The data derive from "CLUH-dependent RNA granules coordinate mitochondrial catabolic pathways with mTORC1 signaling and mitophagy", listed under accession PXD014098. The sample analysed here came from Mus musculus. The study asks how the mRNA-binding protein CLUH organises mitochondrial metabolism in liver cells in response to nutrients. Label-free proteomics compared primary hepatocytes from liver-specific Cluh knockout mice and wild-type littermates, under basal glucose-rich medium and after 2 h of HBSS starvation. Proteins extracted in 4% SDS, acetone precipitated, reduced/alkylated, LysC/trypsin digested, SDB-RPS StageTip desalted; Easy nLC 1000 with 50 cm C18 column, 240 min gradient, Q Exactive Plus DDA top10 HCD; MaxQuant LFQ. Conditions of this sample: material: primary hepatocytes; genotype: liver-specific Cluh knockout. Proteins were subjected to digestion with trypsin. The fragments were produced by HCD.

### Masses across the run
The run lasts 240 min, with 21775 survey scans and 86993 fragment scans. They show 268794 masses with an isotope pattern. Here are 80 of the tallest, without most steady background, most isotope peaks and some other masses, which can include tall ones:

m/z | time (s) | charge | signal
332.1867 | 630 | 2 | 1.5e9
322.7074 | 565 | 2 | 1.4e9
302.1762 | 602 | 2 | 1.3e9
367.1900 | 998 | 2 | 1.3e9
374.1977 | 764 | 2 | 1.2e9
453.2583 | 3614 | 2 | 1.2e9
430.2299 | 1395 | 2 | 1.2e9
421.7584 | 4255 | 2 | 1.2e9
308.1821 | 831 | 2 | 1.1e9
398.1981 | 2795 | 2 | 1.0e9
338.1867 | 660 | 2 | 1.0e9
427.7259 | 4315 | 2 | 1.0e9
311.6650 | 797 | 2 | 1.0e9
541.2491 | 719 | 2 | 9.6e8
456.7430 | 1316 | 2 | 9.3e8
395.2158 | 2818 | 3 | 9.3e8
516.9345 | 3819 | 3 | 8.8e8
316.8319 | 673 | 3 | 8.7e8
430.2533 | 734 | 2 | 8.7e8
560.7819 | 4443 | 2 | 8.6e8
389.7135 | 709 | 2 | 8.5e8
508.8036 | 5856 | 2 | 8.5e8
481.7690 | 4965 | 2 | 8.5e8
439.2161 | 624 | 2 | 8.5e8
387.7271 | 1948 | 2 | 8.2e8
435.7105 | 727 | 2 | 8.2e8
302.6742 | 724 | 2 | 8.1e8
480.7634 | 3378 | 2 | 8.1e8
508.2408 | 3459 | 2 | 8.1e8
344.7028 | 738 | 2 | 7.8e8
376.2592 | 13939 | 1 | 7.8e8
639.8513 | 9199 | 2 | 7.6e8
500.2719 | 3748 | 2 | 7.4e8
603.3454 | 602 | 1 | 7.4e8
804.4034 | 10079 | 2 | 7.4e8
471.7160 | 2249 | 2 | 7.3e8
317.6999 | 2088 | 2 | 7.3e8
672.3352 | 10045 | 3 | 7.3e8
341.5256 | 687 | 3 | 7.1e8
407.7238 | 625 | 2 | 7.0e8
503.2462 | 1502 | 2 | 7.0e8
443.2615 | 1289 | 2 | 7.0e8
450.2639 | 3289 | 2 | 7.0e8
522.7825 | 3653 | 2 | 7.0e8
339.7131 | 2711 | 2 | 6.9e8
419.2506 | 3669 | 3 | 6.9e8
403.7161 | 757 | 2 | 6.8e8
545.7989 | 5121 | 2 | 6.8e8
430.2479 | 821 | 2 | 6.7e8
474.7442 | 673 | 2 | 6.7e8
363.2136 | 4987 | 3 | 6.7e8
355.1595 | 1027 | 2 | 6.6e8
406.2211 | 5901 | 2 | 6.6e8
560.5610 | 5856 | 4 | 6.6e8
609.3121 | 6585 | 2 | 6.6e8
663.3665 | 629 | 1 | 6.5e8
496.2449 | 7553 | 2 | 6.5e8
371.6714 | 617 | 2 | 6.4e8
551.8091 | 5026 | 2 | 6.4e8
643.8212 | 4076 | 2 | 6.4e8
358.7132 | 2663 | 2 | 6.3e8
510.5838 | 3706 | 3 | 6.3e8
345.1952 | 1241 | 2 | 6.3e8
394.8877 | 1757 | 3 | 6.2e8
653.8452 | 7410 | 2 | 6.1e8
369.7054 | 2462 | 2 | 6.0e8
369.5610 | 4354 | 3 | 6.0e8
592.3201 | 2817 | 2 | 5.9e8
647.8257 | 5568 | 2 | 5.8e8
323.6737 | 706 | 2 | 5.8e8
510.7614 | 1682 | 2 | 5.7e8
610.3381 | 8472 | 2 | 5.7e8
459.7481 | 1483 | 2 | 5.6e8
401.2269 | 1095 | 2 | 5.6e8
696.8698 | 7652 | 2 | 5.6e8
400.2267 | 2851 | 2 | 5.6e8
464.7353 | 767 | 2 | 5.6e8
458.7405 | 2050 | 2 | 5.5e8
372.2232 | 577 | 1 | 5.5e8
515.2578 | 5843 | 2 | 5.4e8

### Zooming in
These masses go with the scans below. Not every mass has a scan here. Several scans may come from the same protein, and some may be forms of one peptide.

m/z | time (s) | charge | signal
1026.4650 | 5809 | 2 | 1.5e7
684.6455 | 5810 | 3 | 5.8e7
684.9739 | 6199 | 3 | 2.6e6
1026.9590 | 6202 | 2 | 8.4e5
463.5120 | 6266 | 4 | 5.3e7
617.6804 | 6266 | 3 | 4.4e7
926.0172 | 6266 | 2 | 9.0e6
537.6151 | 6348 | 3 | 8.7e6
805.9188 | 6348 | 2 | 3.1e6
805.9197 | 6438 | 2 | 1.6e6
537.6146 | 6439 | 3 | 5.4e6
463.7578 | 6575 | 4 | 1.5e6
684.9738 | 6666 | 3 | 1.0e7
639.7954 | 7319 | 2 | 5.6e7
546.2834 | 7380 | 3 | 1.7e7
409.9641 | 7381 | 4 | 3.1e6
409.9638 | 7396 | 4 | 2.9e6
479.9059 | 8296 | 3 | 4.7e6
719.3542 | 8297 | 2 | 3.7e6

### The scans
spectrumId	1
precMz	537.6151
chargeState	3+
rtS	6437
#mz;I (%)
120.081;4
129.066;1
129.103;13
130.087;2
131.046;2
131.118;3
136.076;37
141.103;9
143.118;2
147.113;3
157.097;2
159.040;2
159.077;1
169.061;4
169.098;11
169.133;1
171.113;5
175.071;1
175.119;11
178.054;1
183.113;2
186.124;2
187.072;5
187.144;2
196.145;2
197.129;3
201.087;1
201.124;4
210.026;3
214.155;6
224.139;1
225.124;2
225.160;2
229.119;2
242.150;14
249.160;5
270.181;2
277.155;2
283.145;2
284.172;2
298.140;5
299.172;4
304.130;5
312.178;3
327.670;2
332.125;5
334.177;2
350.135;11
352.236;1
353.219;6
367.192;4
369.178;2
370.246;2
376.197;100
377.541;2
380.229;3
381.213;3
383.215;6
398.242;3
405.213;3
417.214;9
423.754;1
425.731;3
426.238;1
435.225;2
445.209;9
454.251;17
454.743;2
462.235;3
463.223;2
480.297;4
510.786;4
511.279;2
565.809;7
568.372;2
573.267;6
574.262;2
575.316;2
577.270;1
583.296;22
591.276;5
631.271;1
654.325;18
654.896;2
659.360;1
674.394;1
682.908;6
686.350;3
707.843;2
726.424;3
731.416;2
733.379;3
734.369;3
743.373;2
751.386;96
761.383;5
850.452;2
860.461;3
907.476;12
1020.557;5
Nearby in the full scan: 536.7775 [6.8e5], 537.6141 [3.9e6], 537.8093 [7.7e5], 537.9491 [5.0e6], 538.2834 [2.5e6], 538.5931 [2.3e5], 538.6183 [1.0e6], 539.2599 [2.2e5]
Possible sequences:
- EGYLQIGVPAQ(deam)AAHR - very high
Fragment assignments:
  175.119 y1+
  312.178 y2+
  383.215 y3+
  454.251 y4+
  583.296 y5+
  327.670 y6++
  751.386 y7+
  376.197 y7++
  850.452 y8+
  425.731 y8++
  907.476 y9+
  1020.557 y10+
  510.786 y10++
  187.072 b2+
  350.135 b3+
  463.223 b4+
  591.276 b5+
  761.383 b7+
  860.461 b8+
  417.214 y8-NH3++
  169.061 b2-H2O+
  332.125 b3-H2O+
  445.209 b4-H2O+
  573.267 b5-H2O+
  686.350 b6-H2O+
  743.373 b7-H2O+
  159.077 a2+
  435.225 a4+
  129.103 int. GV-CO
  141.103 int. PA-CO
  143.118 int. IG-CO
  157.097 int. GV
  169.098 int. PA
  169.133 int. VP-CO
  171.113 int. IG
  197.129 int. VP
  201.087 int. AQ(deam)
  214.155 int. LQ-CO
  242.150 int. LQ
  249.160 int. YL-CO
  270.181 int. IGV
  277.155 int. YL
  298.140 int. PAQ(deam)
  299.172 int. QIG
  334.177 int. GYL
  369.178 int. PAQ(deam)A
  398.242 int. QIGV
  405.213 int. YLQ
  462.235 int. GYLQ
  577.270 int. PAQ(deam)AAH
  136.076 immonium Y

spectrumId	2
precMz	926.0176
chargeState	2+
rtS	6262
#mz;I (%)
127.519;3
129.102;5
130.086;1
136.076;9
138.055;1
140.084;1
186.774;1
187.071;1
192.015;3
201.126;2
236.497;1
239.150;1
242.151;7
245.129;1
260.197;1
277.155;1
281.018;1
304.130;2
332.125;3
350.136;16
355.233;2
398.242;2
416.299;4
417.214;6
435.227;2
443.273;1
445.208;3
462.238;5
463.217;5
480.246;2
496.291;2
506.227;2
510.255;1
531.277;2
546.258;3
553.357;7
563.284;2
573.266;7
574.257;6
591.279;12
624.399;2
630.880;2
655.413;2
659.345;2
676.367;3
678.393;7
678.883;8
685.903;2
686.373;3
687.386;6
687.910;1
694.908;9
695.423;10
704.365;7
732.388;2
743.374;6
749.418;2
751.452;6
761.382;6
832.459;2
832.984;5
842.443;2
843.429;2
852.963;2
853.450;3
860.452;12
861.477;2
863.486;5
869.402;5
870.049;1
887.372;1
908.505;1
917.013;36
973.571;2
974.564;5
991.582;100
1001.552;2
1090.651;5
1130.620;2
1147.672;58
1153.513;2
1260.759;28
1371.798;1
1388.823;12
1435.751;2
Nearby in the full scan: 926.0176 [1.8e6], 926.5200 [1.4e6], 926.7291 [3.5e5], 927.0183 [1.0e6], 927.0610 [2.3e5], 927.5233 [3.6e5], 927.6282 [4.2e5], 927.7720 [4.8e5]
Against scan 1, the neutral mass is about 240.20 Da heavier. Recurring here: that scan's b2+, b3+, b4+, b5+, b7+ and b8+. Shifted by that mass, divided by the ion's charge: scan 1's y7+ to 991.582 (y9+ here), y7++ to 496.291 (y9++ here), y8+ to 1090.651 (y10+ here), y9+ to 1147.672 (y11+ here), y10+ to 1260.759 (y12+ here).
Possible sequences:
- EGYLQIGVPAQAAHRLK - very high
Fragment assignments:
  260.197 y2+
  416.299 y3+
  553.357 y4+
  624.399 y5+
  695.423 y6+
  991.582 y9+
  496.291 y9++
  1090.651 y10+
  1147.672 y11+
  1260.759 y12+
  630.880 y12++
  1388.823 y13+
  694.908 y13++
  751.452 y14++
  832.984 y15++
  187.071 b2+
  350.136 b3+
  463.217 b4+
  591.279 b5+
  704.365 b6+
  761.382 b7+
  860.452 b8+
  1435.751 b14+
  852.963 b16++
  129.102 y1-H2O+
  130.086 y1-NH3+
  974.564 y9-NH3+
  1371.798 y13-NH3+
  332.125 b3-H2O+
  445.208 b4-H2O+
  573.266 b5-H2O+
  574.257 b5-NH3+
  743.374 b7-H2O+
  842.443 b8-H2O+
  843.429 b8-NH3+
  435.227 a4+
  563.284 a5+
  676.367 a6+
  832.459 a8+
  917.013 precursor-H2O++
  242.151 int. LQ
  277.155 int. YL
  355.233 int. LQI
  398.242 int. QIGV
  462.238 int. GYLQ
  136.076 immonium Y

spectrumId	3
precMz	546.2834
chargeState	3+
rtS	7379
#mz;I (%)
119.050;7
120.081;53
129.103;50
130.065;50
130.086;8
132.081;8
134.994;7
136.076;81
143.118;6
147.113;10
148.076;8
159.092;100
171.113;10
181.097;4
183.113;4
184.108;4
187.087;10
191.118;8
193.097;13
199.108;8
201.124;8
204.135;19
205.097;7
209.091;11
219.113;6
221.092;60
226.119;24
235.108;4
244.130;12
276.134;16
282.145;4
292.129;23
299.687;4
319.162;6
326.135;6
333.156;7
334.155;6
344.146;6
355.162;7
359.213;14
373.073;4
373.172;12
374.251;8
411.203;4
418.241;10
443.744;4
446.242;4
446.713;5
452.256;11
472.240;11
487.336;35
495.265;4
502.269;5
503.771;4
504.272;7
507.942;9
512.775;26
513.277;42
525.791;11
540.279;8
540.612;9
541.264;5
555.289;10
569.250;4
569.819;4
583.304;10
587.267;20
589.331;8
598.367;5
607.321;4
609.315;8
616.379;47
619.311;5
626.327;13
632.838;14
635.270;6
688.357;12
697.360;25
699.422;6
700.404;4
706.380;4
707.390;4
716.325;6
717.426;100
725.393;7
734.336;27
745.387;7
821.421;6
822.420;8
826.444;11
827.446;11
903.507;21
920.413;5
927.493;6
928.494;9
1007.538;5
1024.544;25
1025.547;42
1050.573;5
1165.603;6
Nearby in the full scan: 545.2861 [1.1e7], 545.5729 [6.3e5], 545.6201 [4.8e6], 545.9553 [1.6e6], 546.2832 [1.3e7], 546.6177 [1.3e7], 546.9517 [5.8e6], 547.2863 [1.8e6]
Possible sequences:
- DKEVDFWTELRAK - very high
Fragment assignments:
  147.113 y1+
  374.251 y3+
  487.336 y4+
  616.379 y5+
  717.426 y6+
  359.213 y6++
  903.507 y7+
  452.256 y7++
  1050.573 y8+
  525.791 y8++
  1165.603 y9+
  583.304 y9++
  632.838 y10++
  697.360 y11++
  507.942 y12+++
  244.130 b2+
  373.172 b3+
  187.087 b3++
  472.240 b4+
  587.267 b5+
  734.336 b6+
  920.413 b7+
  129.103 y1-H2O+
  130.086 y1-NH3+
  201.124 y2-NH3+
  598.367 y5-H2O+
  299.687 y5-H2O++
  699.422 y6-H2O+
  700.404 y6-NH3+
  443.744 y7-NH3++
  688.357 y11-H2O++
  226.119 b2-H2O+
  355.162 b3-H2O+
  716.325 b6-H2O+
  540.279 precursor-H2O+++
  540.612 precursor-NH3+++
  326.135 int. EVD-H2O
  334.155 int. FW
  344.146 int. EVD
  120.081 immonium F
  159.092 immonium W
Likely interfering peptide: YGAFGLPTTVAHVDGK [z=3] - y2+ 204.135, b2+ 221.092, b3+ 292.129, y3+ 319.162, y5+ 555.289, y6+ 626.327, y7+ 725.393, y8+ 826.444, y9+ 927.493, y10+ 1024.544

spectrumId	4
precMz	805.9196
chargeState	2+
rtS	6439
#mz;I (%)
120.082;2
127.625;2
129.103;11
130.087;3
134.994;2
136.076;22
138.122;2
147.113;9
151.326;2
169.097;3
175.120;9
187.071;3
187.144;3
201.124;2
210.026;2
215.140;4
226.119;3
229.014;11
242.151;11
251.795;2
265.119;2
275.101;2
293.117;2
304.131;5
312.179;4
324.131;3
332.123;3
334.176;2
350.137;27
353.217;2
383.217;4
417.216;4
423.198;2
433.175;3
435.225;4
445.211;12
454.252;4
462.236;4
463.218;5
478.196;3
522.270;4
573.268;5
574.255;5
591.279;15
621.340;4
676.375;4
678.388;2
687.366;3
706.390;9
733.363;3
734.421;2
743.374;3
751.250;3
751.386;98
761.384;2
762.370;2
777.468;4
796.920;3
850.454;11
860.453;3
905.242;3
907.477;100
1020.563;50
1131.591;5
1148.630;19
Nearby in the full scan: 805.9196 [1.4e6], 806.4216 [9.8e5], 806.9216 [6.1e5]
The same neutral mass as scan 1, in a different charge state and at about the same time. Recurring here: scan 1's y1+, y2+, y3+, y4+, y7+, y8+, y9+ and y10+.
Possible sequences:
- EGYLQIGVPAQ(deam)AAHR - high
Fragment assignments:
  175.120 y1+
  312.179 y2+
  383.217 y3+
  454.252 y4+
  751.386 y7+
  850.454 y8+
  907.477 y9+
  1020.563 y10+
  1148.630 y11+
  187.071 b2+
  350.137 b3+
  463.218 b4+
  591.279 b5+
  761.384 b7+
  860.453 b8+
  417.216 y8-NH3++
  1131.591 y11-NH3+
  332.123 b3-H2O+
  445.211 b4-H2O+
  573.268 b5-H2O+
  574.255 b5-NH3+
  743.374 b7-H2O+
  435.225 a4+
  796.920 precursor-H2O++
  169.097 int. PA
  242.151 int. LQ
  334.176 int. GYL
  462.236 int. GYLQ
  136.076 immonium Y

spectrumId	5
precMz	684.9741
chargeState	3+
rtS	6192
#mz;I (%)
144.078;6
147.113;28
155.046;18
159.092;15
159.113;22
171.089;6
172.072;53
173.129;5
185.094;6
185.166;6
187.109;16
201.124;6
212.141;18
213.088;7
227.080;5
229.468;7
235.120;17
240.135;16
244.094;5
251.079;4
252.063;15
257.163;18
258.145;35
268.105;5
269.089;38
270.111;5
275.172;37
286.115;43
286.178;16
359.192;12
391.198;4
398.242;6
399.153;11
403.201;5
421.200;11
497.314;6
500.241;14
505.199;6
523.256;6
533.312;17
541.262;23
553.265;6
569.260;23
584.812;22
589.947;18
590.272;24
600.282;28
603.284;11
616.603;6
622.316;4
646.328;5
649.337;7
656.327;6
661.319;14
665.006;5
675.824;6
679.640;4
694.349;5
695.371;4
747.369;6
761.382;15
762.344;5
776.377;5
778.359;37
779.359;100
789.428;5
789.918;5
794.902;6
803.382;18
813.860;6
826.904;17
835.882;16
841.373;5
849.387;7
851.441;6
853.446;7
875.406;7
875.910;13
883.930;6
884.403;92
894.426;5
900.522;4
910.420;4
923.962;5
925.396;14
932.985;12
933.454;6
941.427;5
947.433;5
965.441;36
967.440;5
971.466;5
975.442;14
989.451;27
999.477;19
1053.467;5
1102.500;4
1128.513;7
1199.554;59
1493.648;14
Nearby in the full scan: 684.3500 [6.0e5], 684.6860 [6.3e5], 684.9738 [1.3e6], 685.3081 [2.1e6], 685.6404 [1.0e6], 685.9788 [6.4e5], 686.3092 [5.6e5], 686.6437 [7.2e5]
Possible sequences:
- NGNPN(deam)GEGLPHWPEYDQK - very high
Fragment assignments:
  147.113 y1+
  275.172 y2+
  553.265 y4+
  779.359 y6+
  965.441 y7+
  1102.500 y8+
  1199.554 y9+
  600.282 y9++
  778.359 y13++
  835.882 y14++
  884.403 y15++
  941.427 y16++
  172.072 b2+
  286.115 b3+
  257.163 y2-H2O+
  258.145 y2-NH3+
  947.433 y7-H2O+
  875.406 y15-H2O++
  155.046 b2-NH3+
  268.105 b3-H2O+
  269.089 b3-NH3+
  144.078 a2+
  185.094 int. PN(deam)-CO
  213.088 int. PN(deam)
  235.120 int. PH
  244.094 int. DQ
  270.111 int. PN(deam)G
  399.153 int. PN(deam)GE
  421.200 int. PHW
  569.260 int. PN(deam)GEGL
  159.092 immonium W
  875.910 y15-H2O++ iso1

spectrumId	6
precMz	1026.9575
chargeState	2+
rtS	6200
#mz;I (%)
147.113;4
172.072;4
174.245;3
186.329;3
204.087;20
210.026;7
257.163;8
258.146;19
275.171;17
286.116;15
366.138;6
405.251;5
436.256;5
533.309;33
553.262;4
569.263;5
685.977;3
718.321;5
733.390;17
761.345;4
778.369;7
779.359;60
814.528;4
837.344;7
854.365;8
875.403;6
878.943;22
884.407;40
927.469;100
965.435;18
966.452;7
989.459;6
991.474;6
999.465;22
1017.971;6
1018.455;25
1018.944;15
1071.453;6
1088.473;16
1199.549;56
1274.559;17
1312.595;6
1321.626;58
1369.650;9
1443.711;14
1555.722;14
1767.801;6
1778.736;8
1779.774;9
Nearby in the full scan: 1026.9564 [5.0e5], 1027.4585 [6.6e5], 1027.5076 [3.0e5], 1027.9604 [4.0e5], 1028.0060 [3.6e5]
The same neutral mass as scan 5, at another charge and at about the same time. The peaks in common include scan 5's y1+, y2+, y4+, y6+, y7+, y9+, y13++ and y15++.
Possible sequences:
- NGNPN(deam)GEGLPHWPEYDQK - very high
Fragment assignments:
  147.113 y1+
  275.171 y2+
  553.262 y4+
  779.359 y6+
  965.435 y7+
  1199.549 y9+
  1369.650 y11+
  1555.722 y13+
  778.369 y13++
  1767.801 y15+
  884.407 y15++
  172.072 b2+
  286.116 b3+
  854.365 b9+
  1088.473 b11+
  1274.559 b12+
  1778.736 b16+
  257.163 y2-H2O+
  258.146 y2-NH3+
  761.345 y6-H2O+
  875.403 y15-H2O++
  366.138 b4-NH3+
  837.344 b9-NH3+
  1071.453 b11-NH3+
  1018.455 precursor-NH3++

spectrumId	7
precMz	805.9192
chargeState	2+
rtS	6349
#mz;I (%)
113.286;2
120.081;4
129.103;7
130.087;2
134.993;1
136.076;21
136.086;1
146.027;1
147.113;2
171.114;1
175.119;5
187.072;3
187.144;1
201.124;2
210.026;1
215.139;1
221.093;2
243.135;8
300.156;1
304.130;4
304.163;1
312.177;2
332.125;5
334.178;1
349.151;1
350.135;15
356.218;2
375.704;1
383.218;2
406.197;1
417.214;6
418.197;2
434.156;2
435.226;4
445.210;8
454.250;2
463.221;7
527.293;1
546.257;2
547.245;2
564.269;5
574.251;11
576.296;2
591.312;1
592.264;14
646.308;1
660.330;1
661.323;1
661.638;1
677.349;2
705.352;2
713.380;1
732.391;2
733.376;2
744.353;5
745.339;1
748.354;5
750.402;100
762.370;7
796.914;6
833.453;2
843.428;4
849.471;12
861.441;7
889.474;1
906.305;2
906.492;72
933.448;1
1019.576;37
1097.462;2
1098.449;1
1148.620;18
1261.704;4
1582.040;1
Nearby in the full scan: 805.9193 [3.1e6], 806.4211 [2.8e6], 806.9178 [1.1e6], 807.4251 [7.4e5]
Same neutral mass as scan 1, in a different charge state. A modification may sit on another residue here, which would move the fragments between the two sites. Recurring here: that scan's b2+, b3+, b4+, y1+, y2+, y3+ and y4+.
Possible sequences:
- EGYLQ(deam)IGVPAQAAHR - very high
Fragment assignments:
  175.119 y1+
  312.177 y2+
  383.218 y3+
  454.250 y4+
  750.402 y7+
  375.704 y7++
  849.471 y8+
  906.492 y9+
  1019.576 y10+
  1148.620 y11+
  1261.704 y12+
  187.072 b2+
  350.135 b3+
  463.221 b4+
  592.264 b5+
  705.352 b6+
  762.370 b7+
  861.441 b8+
  733.376 y7-NH3+
  889.474 y9-NH3+
  332.125 b3-H2O+
  445.210 b4-H2O+
  574.251 b5-H2O+
  744.353 b7-H2O+
  745.339 b7-NH3+
  843.428 b8-H2O+
  435.226 a4+
  564.269 a5+
  677.349 a6+
  796.914 precursor-H2O++
  171.114 int. IG
  215.139 int. LQ(deam)-CO
  221.093 int. GY
  243.135 int. LQ(deam)
  300.156 int. Q(deam)IG
  334.178 int. GYL
  356.218 int. LQ(deam)I
  406.197 int. YLQ(deam)
  136.076 immonium Y

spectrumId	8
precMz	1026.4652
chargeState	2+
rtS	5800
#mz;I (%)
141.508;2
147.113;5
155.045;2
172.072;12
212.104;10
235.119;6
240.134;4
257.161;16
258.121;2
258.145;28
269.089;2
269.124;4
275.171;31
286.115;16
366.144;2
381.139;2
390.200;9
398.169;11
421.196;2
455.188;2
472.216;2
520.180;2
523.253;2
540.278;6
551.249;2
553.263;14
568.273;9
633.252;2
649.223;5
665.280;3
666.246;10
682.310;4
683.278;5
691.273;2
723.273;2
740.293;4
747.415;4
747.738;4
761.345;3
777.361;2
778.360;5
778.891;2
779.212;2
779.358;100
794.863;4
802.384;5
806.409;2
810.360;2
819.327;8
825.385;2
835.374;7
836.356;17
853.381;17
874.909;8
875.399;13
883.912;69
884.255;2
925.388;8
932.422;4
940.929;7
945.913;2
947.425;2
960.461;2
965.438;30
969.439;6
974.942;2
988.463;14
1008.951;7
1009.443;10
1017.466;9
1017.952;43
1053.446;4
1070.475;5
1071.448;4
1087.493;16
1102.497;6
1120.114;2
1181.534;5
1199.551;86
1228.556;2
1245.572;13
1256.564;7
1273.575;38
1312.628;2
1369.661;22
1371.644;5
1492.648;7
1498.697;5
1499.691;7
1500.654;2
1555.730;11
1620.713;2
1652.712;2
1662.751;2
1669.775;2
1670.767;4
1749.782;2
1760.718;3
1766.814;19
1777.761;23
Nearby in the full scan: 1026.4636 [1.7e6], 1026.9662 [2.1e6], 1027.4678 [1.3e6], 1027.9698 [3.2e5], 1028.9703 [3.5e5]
Against scan 6, this peptide measures about 0.98 Da lighter. The peaks in common include scan 6's y2+, y4+, y6+, y7+, y9+, y11+, y13+ and y13++. Moved by the same mass: that scan's b9+ to 853.381, b11+ to 1087.493, b12+ to 1273.575, b16+ to 1777.761, y15+ to 1766.814.
Possible sequences:
- NGNPNGEGLPHWPEYDQK - very high
Fragment assignments:
  147.113 y1+
  275.171 y2+
  390.200 y3+
  553.263 y4+
  682.310 y5+
  779.358 y6+
  965.438 y7+
  1102.497 y8+
  1199.551 y9+
  1312.628 y10+
  1369.661 y11+
  1498.697 y12+
  1555.730 y13+
  778.360 y13++
  1669.775 y14+
  1766.814 y15+
  883.912 y15++
  940.929 y16++
  969.439 y17++
  172.072 b2+
  286.115 b3+
  683.278 b7+
  740.293 b8+
  853.381 b9+
  1087.493 b11+
  1273.575 b12+
  1777.761 b16+
  257.161 y2-H2O+
  258.145 y2-NH3+
  665.280 y5-NH3+
  761.345 y6-H2O+
  947.425 y7-H2O+
  1181.534 y9-H2O+
  1749.782 y15-NH3+
  874.909 y15-H2O++
  875.399 y15-NH3++
  155.045 b2-NH3+
  269.089 b3-NH3+
  366.144 b4-NH3+
  666.246 b7-NH3+
  723.273 b8-NH3+
  836.356 b9-NH3+
  932.422 b10-H2O+
  1070.475 b11-NH3+
  1760.718 b16-NH3+
  258.121 a3+
  825.385 a9+
  1245.572 a12+
  1017.466 precursor-H2O++
  1017.952 precursor-NH3++
  212.104 int. NP
  235.119 int. PH
  269.124 int. GNP
  398.169 int. PNGE
  421.196 int. PHW
  455.188 int. PNGEG
  568.273 int. PNGEGL
  633.252 int. PEYDQ
  810.360 int. PHWPEY
  1499.691 y12+ iso1

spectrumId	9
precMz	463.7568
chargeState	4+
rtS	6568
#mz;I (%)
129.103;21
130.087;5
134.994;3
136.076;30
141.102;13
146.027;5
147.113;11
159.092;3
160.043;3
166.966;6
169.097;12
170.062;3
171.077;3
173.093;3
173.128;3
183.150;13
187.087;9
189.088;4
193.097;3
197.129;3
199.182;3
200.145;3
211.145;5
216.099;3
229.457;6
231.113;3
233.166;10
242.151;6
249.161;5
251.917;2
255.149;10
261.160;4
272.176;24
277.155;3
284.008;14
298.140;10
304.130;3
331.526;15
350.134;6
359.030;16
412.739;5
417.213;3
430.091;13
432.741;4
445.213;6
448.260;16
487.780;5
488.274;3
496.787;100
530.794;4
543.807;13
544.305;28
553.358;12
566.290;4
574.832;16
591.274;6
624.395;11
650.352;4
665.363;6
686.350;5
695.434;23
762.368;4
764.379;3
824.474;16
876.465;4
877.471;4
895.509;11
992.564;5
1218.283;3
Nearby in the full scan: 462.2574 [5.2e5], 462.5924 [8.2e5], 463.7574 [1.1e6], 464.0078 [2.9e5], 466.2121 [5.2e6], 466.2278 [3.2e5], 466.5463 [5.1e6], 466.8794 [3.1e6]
Against scan 2, this peptide measures about 0.98 Da heavier. Recurring here: that scan's b3+, b5+, y4+, y5+ and y6+. Moved by the same mass, divided by the ion's charge: scan 2's y9+ to 992.564, y9++ to 496.787.
Possible sequences:
- EGYLQIGVPAQ(deam)AAHRLK - very high
Fragment assignments:
  147.113 y1+
  553.358 y4+
  624.395 y5+
  695.434 y6+
  824.474 y7+
  412.739 y7++
  895.509 y8+
  448.260 y8++
  992.564 y9+
  496.787 y9++
  331.526 y9+++
  574.832 y11++
  350.134 b3+
  591.274 b5+
  129.103 y1-H2O+
  130.087 y1-NH3+
  488.274 y9-NH3++
  445.213 b4-H2O+
  686.350 b6-H2O+
  141.102 int. PA-CO
  169.097 int. PA
  197.129 int. VP
  242.151 int. LQ
  249.161 int. YL-CO
  277.155 int. YL
  298.140 int. PAQ(deam)
  136.076 immonium Y

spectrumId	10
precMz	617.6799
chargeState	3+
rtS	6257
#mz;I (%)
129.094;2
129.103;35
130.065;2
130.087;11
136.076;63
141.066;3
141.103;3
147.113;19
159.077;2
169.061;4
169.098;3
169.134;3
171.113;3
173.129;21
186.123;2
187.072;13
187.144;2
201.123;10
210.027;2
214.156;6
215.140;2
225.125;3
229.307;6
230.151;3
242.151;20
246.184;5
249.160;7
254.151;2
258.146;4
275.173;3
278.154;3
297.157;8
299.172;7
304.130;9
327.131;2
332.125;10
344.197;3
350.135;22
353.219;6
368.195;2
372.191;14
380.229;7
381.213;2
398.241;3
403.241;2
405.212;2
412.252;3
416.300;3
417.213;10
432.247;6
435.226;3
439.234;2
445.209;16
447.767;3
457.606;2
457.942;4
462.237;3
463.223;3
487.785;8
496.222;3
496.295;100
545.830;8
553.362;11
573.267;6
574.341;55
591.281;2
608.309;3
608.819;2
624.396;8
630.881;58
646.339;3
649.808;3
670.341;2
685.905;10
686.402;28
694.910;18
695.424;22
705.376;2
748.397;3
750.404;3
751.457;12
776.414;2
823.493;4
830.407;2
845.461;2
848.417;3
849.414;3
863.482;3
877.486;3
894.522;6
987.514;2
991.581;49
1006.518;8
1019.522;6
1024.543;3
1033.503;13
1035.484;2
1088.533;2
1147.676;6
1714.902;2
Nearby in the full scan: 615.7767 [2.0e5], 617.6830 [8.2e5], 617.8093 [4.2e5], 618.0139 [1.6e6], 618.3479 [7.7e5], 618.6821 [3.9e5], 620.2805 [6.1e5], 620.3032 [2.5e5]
Same neutral mass as scan 2, in a different charge state and at about the same time. The peaks in common include scan 2's y4+, y5+, y9+, y9++, y11+, y12++, y13++ and y14++.
Possible sequences:
- EGYLQIGVPAQAAHRLK - very high
Fragment assignments:
  147.113 y1+
  416.300 y3+
  553.362 y4+
  624.396 y5+
  823.493 y7+
  412.252 y7++
  894.522 y8+
  447.767 y8++
  991.581 y9+
  496.295 y9++
  545.830 y10++
  1147.676 y11+
  574.341 y11++
  630.881 y12++
  694.910 y13++
  751.457 y14++
  187.072 b2+
  350.135 b3+
  463.223 b4+
  591.281 b5+
  129.103 y1-H2O+
  130.087 y1-NH3+
  487.785 y9-NH3++
  686.402 y13-NH3++
  169.061 b2-H2O+
  332.125 b3-H2O+
  445.209 b4-H2O+
  573.267 b5-H2O+
  159.077 a2+
  435.226 a4+
  141.103 int. PA-CO
  169.098 int. PA
  171.113 int. IG
  214.156 int. LQ-CO
  242.151 int. LQ
  254.151 int. GVP
  297.157 int. PAQ
  299.172 int. QIG
  368.195 int. PAQA
  398.241 int. QIGV
  405.212 int. YLQ
  439.234 int. PAQAA
  462.237 int. GYLQ
  136.076 immonium Y

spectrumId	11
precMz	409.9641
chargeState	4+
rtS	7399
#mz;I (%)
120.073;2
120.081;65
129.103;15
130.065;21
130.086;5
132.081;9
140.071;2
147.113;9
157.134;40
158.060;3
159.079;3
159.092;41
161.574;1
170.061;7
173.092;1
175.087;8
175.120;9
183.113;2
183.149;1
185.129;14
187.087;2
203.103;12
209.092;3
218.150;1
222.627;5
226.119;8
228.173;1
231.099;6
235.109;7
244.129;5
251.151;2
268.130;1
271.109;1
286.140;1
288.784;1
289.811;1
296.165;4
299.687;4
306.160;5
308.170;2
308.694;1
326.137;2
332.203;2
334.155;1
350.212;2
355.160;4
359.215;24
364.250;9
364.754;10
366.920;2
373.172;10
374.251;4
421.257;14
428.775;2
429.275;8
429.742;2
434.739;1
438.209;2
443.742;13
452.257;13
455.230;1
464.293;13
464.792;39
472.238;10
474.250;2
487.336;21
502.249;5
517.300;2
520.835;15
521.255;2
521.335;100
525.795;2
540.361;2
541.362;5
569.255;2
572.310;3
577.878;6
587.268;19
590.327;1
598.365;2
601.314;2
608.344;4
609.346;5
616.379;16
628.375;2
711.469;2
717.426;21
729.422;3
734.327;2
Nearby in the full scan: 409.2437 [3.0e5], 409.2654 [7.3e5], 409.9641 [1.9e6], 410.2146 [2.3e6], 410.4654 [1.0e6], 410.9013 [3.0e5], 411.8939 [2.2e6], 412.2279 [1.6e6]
Same neutral mass as scan 3, at another charge and at about the same time. Shared peaks include that scan's y1+, y3+, y4+, y5+, y6+, y6++, y7++ and y8++.
Possible sequences:
- DKEVDFWTELRAK - very high
Fragment assignments:
  147.113 y1+
  218.150 y2+
  374.251 y3+
  487.336 y4+
  616.379 y5+
  308.694 y5++
  717.426 y6+
  359.215 y6++
  452.257 y7++
  525.795 y8++
  244.129 b2+
  373.172 b3+
  187.087 b3++
  472.238 b4+
  587.268 b5+
  129.103 y1-H2O+
  130.086 y1-NH3+
  598.365 y5-H2O+
  299.687 y5-H2O++
  350.212 y6-H2O++
  443.742 y7-NH3++
  226.119 b2-H2O+
  355.160 b3-H2O+
  569.255 b5-H2O+
  203.103 int. TE-CO
  231.099 int. TE
  306.160 int. FW-CO
  334.155 int. FW
  120.081 immonium F
  159.092 immonium W

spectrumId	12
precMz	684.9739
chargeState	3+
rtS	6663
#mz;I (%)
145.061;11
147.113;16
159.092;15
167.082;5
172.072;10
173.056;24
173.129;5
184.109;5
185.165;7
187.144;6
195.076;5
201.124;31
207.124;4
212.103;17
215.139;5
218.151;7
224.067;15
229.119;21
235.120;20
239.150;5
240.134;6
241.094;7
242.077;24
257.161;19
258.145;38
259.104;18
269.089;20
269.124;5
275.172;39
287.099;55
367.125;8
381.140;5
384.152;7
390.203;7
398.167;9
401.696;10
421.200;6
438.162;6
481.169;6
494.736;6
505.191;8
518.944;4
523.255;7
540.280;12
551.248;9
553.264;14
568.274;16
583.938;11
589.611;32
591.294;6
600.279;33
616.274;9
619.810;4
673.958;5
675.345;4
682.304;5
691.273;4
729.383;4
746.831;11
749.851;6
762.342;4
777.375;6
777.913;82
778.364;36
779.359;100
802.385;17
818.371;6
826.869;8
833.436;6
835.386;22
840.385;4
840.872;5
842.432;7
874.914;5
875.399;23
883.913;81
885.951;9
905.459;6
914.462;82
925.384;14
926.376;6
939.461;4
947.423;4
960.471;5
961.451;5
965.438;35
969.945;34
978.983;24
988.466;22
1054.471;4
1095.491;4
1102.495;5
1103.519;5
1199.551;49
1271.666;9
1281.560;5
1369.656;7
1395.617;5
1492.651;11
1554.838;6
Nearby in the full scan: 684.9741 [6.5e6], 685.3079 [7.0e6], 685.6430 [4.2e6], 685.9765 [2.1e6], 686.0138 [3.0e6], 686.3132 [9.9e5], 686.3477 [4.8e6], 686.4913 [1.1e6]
The same neutral mass as scan 6, at another charge, but 8 min later. A modification may sit on another residue here, which would move the fragments between the two sites. Shared peaks include scan 6's y1+, y2+, y4+, y6+, y7+, y9+, y11+ and y13++.
Possible sequences:
- N(deam)GNPNGEGLPHWPEYDQK - low
- NGN(deam)PNGEGLPHWPEYDQK - very low
Fragment assignments for the leading candidate:
  147.113 y1+
  275.172 y2+
  390.203 y3+
  553.264 y4+
  682.304 y5+
  779.359 y6+
  965.438 y7+
  1102.495 y8+
  1199.551 y9+
  600.279 y9++
  1369.656 y11+
  749.851 y12++
  778.364 y13++
  835.386 y14++
  883.913 y15++
  589.611 y15+++
  173.056 b2+
  287.099 b3+
  384.152 b4+
  257.161 y2-H2O+
  258.145 y2-NH3+
  947.423 y7-H2O+
  826.869 y14-NH3++
  874.914 y15-H2O++
  875.399 y15-NH3++
  269.089 b3-H2O+
  367.125 b4-NH3+
  481.169 b5-NH3+
  145.061 a2+
  259.104 a3+
  172.072 int. GN
  184.109 int. NP-CO
  207.124 int. PH-CO
  212.103 int. NP
  235.120 int. PH
  269.124 int. GNP
  398.167 int. PNGE
  421.200 int. PHW
  505.191 int. PEYD
  568.274 int. PNGEGL
  159.092 immonium W

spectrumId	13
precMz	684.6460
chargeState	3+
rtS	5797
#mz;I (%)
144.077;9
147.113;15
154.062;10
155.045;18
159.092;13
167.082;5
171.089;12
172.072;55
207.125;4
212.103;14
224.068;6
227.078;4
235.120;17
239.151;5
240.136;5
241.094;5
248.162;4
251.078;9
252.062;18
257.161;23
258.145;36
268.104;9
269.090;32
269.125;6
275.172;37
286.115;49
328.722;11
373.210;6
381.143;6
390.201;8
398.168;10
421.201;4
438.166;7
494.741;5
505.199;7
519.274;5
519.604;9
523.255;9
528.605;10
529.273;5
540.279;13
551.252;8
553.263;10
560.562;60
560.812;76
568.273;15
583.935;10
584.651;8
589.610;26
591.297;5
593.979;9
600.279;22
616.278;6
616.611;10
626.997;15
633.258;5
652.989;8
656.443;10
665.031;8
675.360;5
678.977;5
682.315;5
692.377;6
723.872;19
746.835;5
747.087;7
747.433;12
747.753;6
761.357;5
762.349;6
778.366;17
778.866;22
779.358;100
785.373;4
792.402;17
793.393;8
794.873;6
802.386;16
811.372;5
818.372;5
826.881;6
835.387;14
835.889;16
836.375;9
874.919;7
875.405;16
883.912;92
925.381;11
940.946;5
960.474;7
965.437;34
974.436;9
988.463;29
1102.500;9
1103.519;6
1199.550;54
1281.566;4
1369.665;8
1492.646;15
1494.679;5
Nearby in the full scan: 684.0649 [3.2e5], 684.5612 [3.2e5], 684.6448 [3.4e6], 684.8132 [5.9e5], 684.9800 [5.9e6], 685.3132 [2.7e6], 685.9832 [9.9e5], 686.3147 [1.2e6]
Same neutral mass as scan 8, at another charge and at about the same time. Recurring here: scan 8's y4+, y6+, y7+, y8+, y9+, y11+, y13++ and y15++.
Possible sequences:
- NGNPNGEGLPHWPEYDQK - very high
Fragment assignments:
  147.113 y1+
  275.172 y2+
  390.201 y3+
  553.263 y4+
  779.358 y6+
  965.437 y7+
  1102.500 y8+
  1199.550 y9+
  600.279 y9++
  1369.665 y11+
  778.366 y13++
  835.387 y14++
  883.912 y15++
  589.610 y15+++
  172.072 b2+
  286.115 b3+
  257.161 y2-H2O+
  258.145 y2-NH3+
  761.357 y6-H2O+
  826.881 y14-NH3++
  875.405 y15-NH3++
  154.062 b2-H2O+
  155.045 b2-NH3+
  268.104 b3-H2O+
  269.090 b3-NH3+
  144.077 a2+
  678.977 precursor-NH3+++
  207.125 int. PH-CO
  212.103 int. NP
  235.120 int. PH
  269.125 int. GNP
  398.168 int. PNGE
  421.201 int. PHW
  568.273 int. PNGEGL
  159.092 immonium W
  778.866 y13++ iso1
  835.889 y14++ iso1

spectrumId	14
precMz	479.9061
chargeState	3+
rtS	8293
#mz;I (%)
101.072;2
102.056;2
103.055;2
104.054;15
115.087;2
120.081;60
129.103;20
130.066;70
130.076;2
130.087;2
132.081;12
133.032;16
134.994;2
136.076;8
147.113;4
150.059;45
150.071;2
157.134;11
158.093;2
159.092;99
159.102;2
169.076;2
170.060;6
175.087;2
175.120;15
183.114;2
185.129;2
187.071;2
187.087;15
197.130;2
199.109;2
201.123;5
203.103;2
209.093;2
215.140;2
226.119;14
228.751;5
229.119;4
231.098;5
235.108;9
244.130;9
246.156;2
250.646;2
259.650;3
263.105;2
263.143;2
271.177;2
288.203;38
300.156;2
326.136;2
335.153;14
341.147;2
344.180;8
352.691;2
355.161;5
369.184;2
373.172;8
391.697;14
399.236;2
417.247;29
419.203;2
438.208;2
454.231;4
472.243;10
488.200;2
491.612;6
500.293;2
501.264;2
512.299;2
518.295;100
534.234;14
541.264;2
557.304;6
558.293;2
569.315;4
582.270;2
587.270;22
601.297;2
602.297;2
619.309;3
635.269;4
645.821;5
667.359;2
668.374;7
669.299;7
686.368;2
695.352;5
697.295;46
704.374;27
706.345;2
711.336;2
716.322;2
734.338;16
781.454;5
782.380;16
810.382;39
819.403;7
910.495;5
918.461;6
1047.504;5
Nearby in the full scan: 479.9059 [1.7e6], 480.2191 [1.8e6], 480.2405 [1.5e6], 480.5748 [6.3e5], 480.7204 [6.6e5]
Against scan 11, the neutral mass is about 199.13 Da lighter. Recurring here: scan 11's b2+, b3+, b4+ and b5+. Moved by the same mass, divided by the ion's charge: that scan's y3+ to 175.120 (y1+ here), y4+ to 288.203 (y2+ here), y5+ to 417.247 (y3+ here), y6+ to 518.295 (y4+ here), y6++ to 259.650 (y4++ here).
Possible sequences:
- DKEVDFWTELR - very high
Fragment assignments:
  175.120 y1+
  288.203 y2+
  417.247 y3+
  518.295 y4+
  259.650 y4++
  704.374 y5+
  352.691 y5++
  244.130 b2+
  373.172 b3+
  472.243 b4+
  587.270 b5+
  734.338 b6+
  158.093 y1-NH3+
  271.177 y2-NH3+
  399.236 y3-H2O+
  501.264 y4-NH3+
  250.646 y4-H2O++
  686.368 y5-H2O+
  344.180 y5-NH3++
  226.119 b2-H2O+
  355.161 b3-H2O+
  454.231 b4-H2O+
  716.322 b6-H2O+
  706.345 a6+
  201.123 int. EV-CO
  203.103 int. TE-CO
  229.119 int. EV
  231.098 int. TE
  235.108 int. DF-CO
  263.105 int. DF
  102.056 immonium E
  120.081 immonium F
  159.092 immonium W

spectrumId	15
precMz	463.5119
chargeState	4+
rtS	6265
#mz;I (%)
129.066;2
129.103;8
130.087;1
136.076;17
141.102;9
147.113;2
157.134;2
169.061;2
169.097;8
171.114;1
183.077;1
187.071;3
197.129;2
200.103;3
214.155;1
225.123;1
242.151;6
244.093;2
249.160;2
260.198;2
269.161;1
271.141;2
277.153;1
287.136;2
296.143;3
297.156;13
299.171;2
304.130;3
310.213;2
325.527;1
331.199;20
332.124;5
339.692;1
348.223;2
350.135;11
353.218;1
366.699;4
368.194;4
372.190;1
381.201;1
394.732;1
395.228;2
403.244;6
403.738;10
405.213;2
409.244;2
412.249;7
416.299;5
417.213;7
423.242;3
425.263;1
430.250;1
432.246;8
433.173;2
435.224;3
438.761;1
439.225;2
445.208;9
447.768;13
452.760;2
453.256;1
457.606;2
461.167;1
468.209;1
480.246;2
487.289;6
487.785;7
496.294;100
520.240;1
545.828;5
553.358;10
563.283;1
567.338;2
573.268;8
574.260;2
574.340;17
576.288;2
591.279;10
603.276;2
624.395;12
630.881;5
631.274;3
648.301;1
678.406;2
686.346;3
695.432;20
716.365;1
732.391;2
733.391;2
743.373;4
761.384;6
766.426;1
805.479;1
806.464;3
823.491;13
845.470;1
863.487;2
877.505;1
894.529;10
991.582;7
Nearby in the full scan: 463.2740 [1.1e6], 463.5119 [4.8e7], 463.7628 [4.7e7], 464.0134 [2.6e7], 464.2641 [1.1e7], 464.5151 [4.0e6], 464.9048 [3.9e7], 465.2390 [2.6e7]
Same neutral mass as scan 10, in a different charge state and at about the same time. Shared peaks include scan 10's y7++, y8+, y8++, y9+, y9++, y10++, y11++ and y12++.
Possible sequences:
- EGYLQIGVPAQAAHRLK - very high
Fragment assignments:
  147.113 y1+
  260.198 y2+
  416.299 y3+
  553.358 y4+
  624.395 y5+
  695.432 y6+
  348.223 y6++
  823.491 y7+
  412.249 y7++
  894.529 y8+
  447.768 y8++
  991.582 y9+
  496.294 y9++
  331.199 y9+++
  545.828 y10++
  574.340 y11++
  630.881 y12++
  187.071 b2+
  350.135 b3+
  591.279 b5+
  761.384 b7+
  129.103 y1-H2O+
  130.087 y1-NH3+
  678.406 y6-NH3+
  806.464 y7-NH3+
  403.738 y7-NH3++
  877.505 y8-NH3+
  487.785 y9-NH3++
  169.061 b2-H2O+
  332.124 b3-H2O+
  445.208 b4-H2O+
  573.268 b5-H2O+
  686.346 b6-H2O+
  743.373 b7-H2O+
  563.283 a5+
  733.391 a7+
  141.102 int. PA-CO
  169.097 int. PA
  171.114 int. IG
  197.129 int. VP
  200.103 int. AQ
  214.155 int. LQ-CO
  242.151 int. LQ
  249.160 int. YL-CO
  271.141 int. AQA
  277.153 int. YL
  297.156 int. PAQ
  299.171 int. QIG
  368.194 int. PAQA
  405.213 int. YLQ
  576.288 int. PAQAAH
  136.076 immonium Y

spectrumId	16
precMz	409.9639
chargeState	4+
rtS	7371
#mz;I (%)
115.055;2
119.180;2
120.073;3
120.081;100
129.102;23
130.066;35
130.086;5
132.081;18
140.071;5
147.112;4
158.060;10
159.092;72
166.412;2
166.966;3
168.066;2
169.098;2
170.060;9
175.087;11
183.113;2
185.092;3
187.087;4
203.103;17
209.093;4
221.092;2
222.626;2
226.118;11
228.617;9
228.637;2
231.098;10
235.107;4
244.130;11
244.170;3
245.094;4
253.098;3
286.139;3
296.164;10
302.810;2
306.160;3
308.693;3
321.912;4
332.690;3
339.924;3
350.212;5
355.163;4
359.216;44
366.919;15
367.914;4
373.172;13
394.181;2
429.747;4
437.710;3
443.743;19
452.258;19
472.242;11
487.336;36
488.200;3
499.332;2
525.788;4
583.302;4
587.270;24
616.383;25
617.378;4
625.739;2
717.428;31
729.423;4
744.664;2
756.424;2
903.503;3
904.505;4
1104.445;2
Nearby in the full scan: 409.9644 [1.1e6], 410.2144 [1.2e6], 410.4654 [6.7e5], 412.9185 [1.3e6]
Same precursor as scan 11 and at about the same time. The peaks in common include scan 11's y1+, y4+, y5+, y5++, y6+, y6++, y7++ and y8++.
Possible sequences:
- DKEVDFWTELRAK - very high
Fragment assignments:
  147.112 y1+
  487.336 y4+
  244.170 y4++
  616.383 y5+
  308.693 y5++
  717.428 y6+
  359.216 y6++
  903.503 y7+
  452.258 y7++
  525.788 y8++
  583.302 y9++
  244.130 b2+
  373.172 b3+
  187.087 b3++
  472.242 b4+
  587.270 b5+
  129.102 y1-H2O+
  130.086 y1-NH3+
  350.212 y6-H2O++
  443.743 y7-NH3++
  226.118 b2-H2O+
  355.163 b3-H2O+
  203.103 int. TE-CO
  231.098 int. TE
  120.081 immonium F
  159.092 immonium W

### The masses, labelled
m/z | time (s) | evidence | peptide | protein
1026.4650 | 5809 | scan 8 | NGNPNGEGLPHWPEYDQK | Ces1
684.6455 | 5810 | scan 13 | NGNPNGEGLPHWPEYDQK | Ces1
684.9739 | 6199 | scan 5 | NGNPN(deam)GEGLPHWPEYDQK | Ces1
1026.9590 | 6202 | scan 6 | NGNPN(deam)GEGLPHWPEYDQK | Ces1
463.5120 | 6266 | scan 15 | EGYLQIGVPAQAAHRLK | Ces1
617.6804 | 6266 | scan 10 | EGYLQIGVPAQAAHRLK | Ces1
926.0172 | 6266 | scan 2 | EGYLQIGVPAQAAHRLK | Ces1
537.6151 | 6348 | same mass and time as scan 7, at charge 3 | EGYLQ(deam)IGVPAQAAHR | Ces1
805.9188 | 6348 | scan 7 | EGYLQ(deam)IGVPAQAAHR | Ces1
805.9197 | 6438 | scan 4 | EGYLQIGVPAQ(deam)AAHR | Ces1
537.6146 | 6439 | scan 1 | EGYLQIGVPAQ(deam)AAHR | Ces1
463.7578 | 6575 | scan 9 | EGYLQIGVPAQ(deam)AAHRLK | Ces1
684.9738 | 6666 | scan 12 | N(deam)GNPNGEGLPHWPEYDQK (site uncertain) | Ces1
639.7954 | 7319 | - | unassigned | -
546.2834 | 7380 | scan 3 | DKEVDFWTELRAK | Ces1
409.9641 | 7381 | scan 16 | DKEVDFWTELRAK | Ces1
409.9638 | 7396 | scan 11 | DKEVDFWTELRAK | Ces1
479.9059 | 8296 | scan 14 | DKEVDFWTELR | Ces1
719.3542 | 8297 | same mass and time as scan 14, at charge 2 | DKEVDFWTELR | Ces1

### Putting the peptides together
- Scans 1, 2, 3, 4, 5, 6, 7, 8, 9, 10, 11, 12, 13, 14, 15 and 16: 5 peptides of Liver carboxylesterase 1 (Ces1, Q8VCC2). These scans cover residues 504-551 of its 565 residues.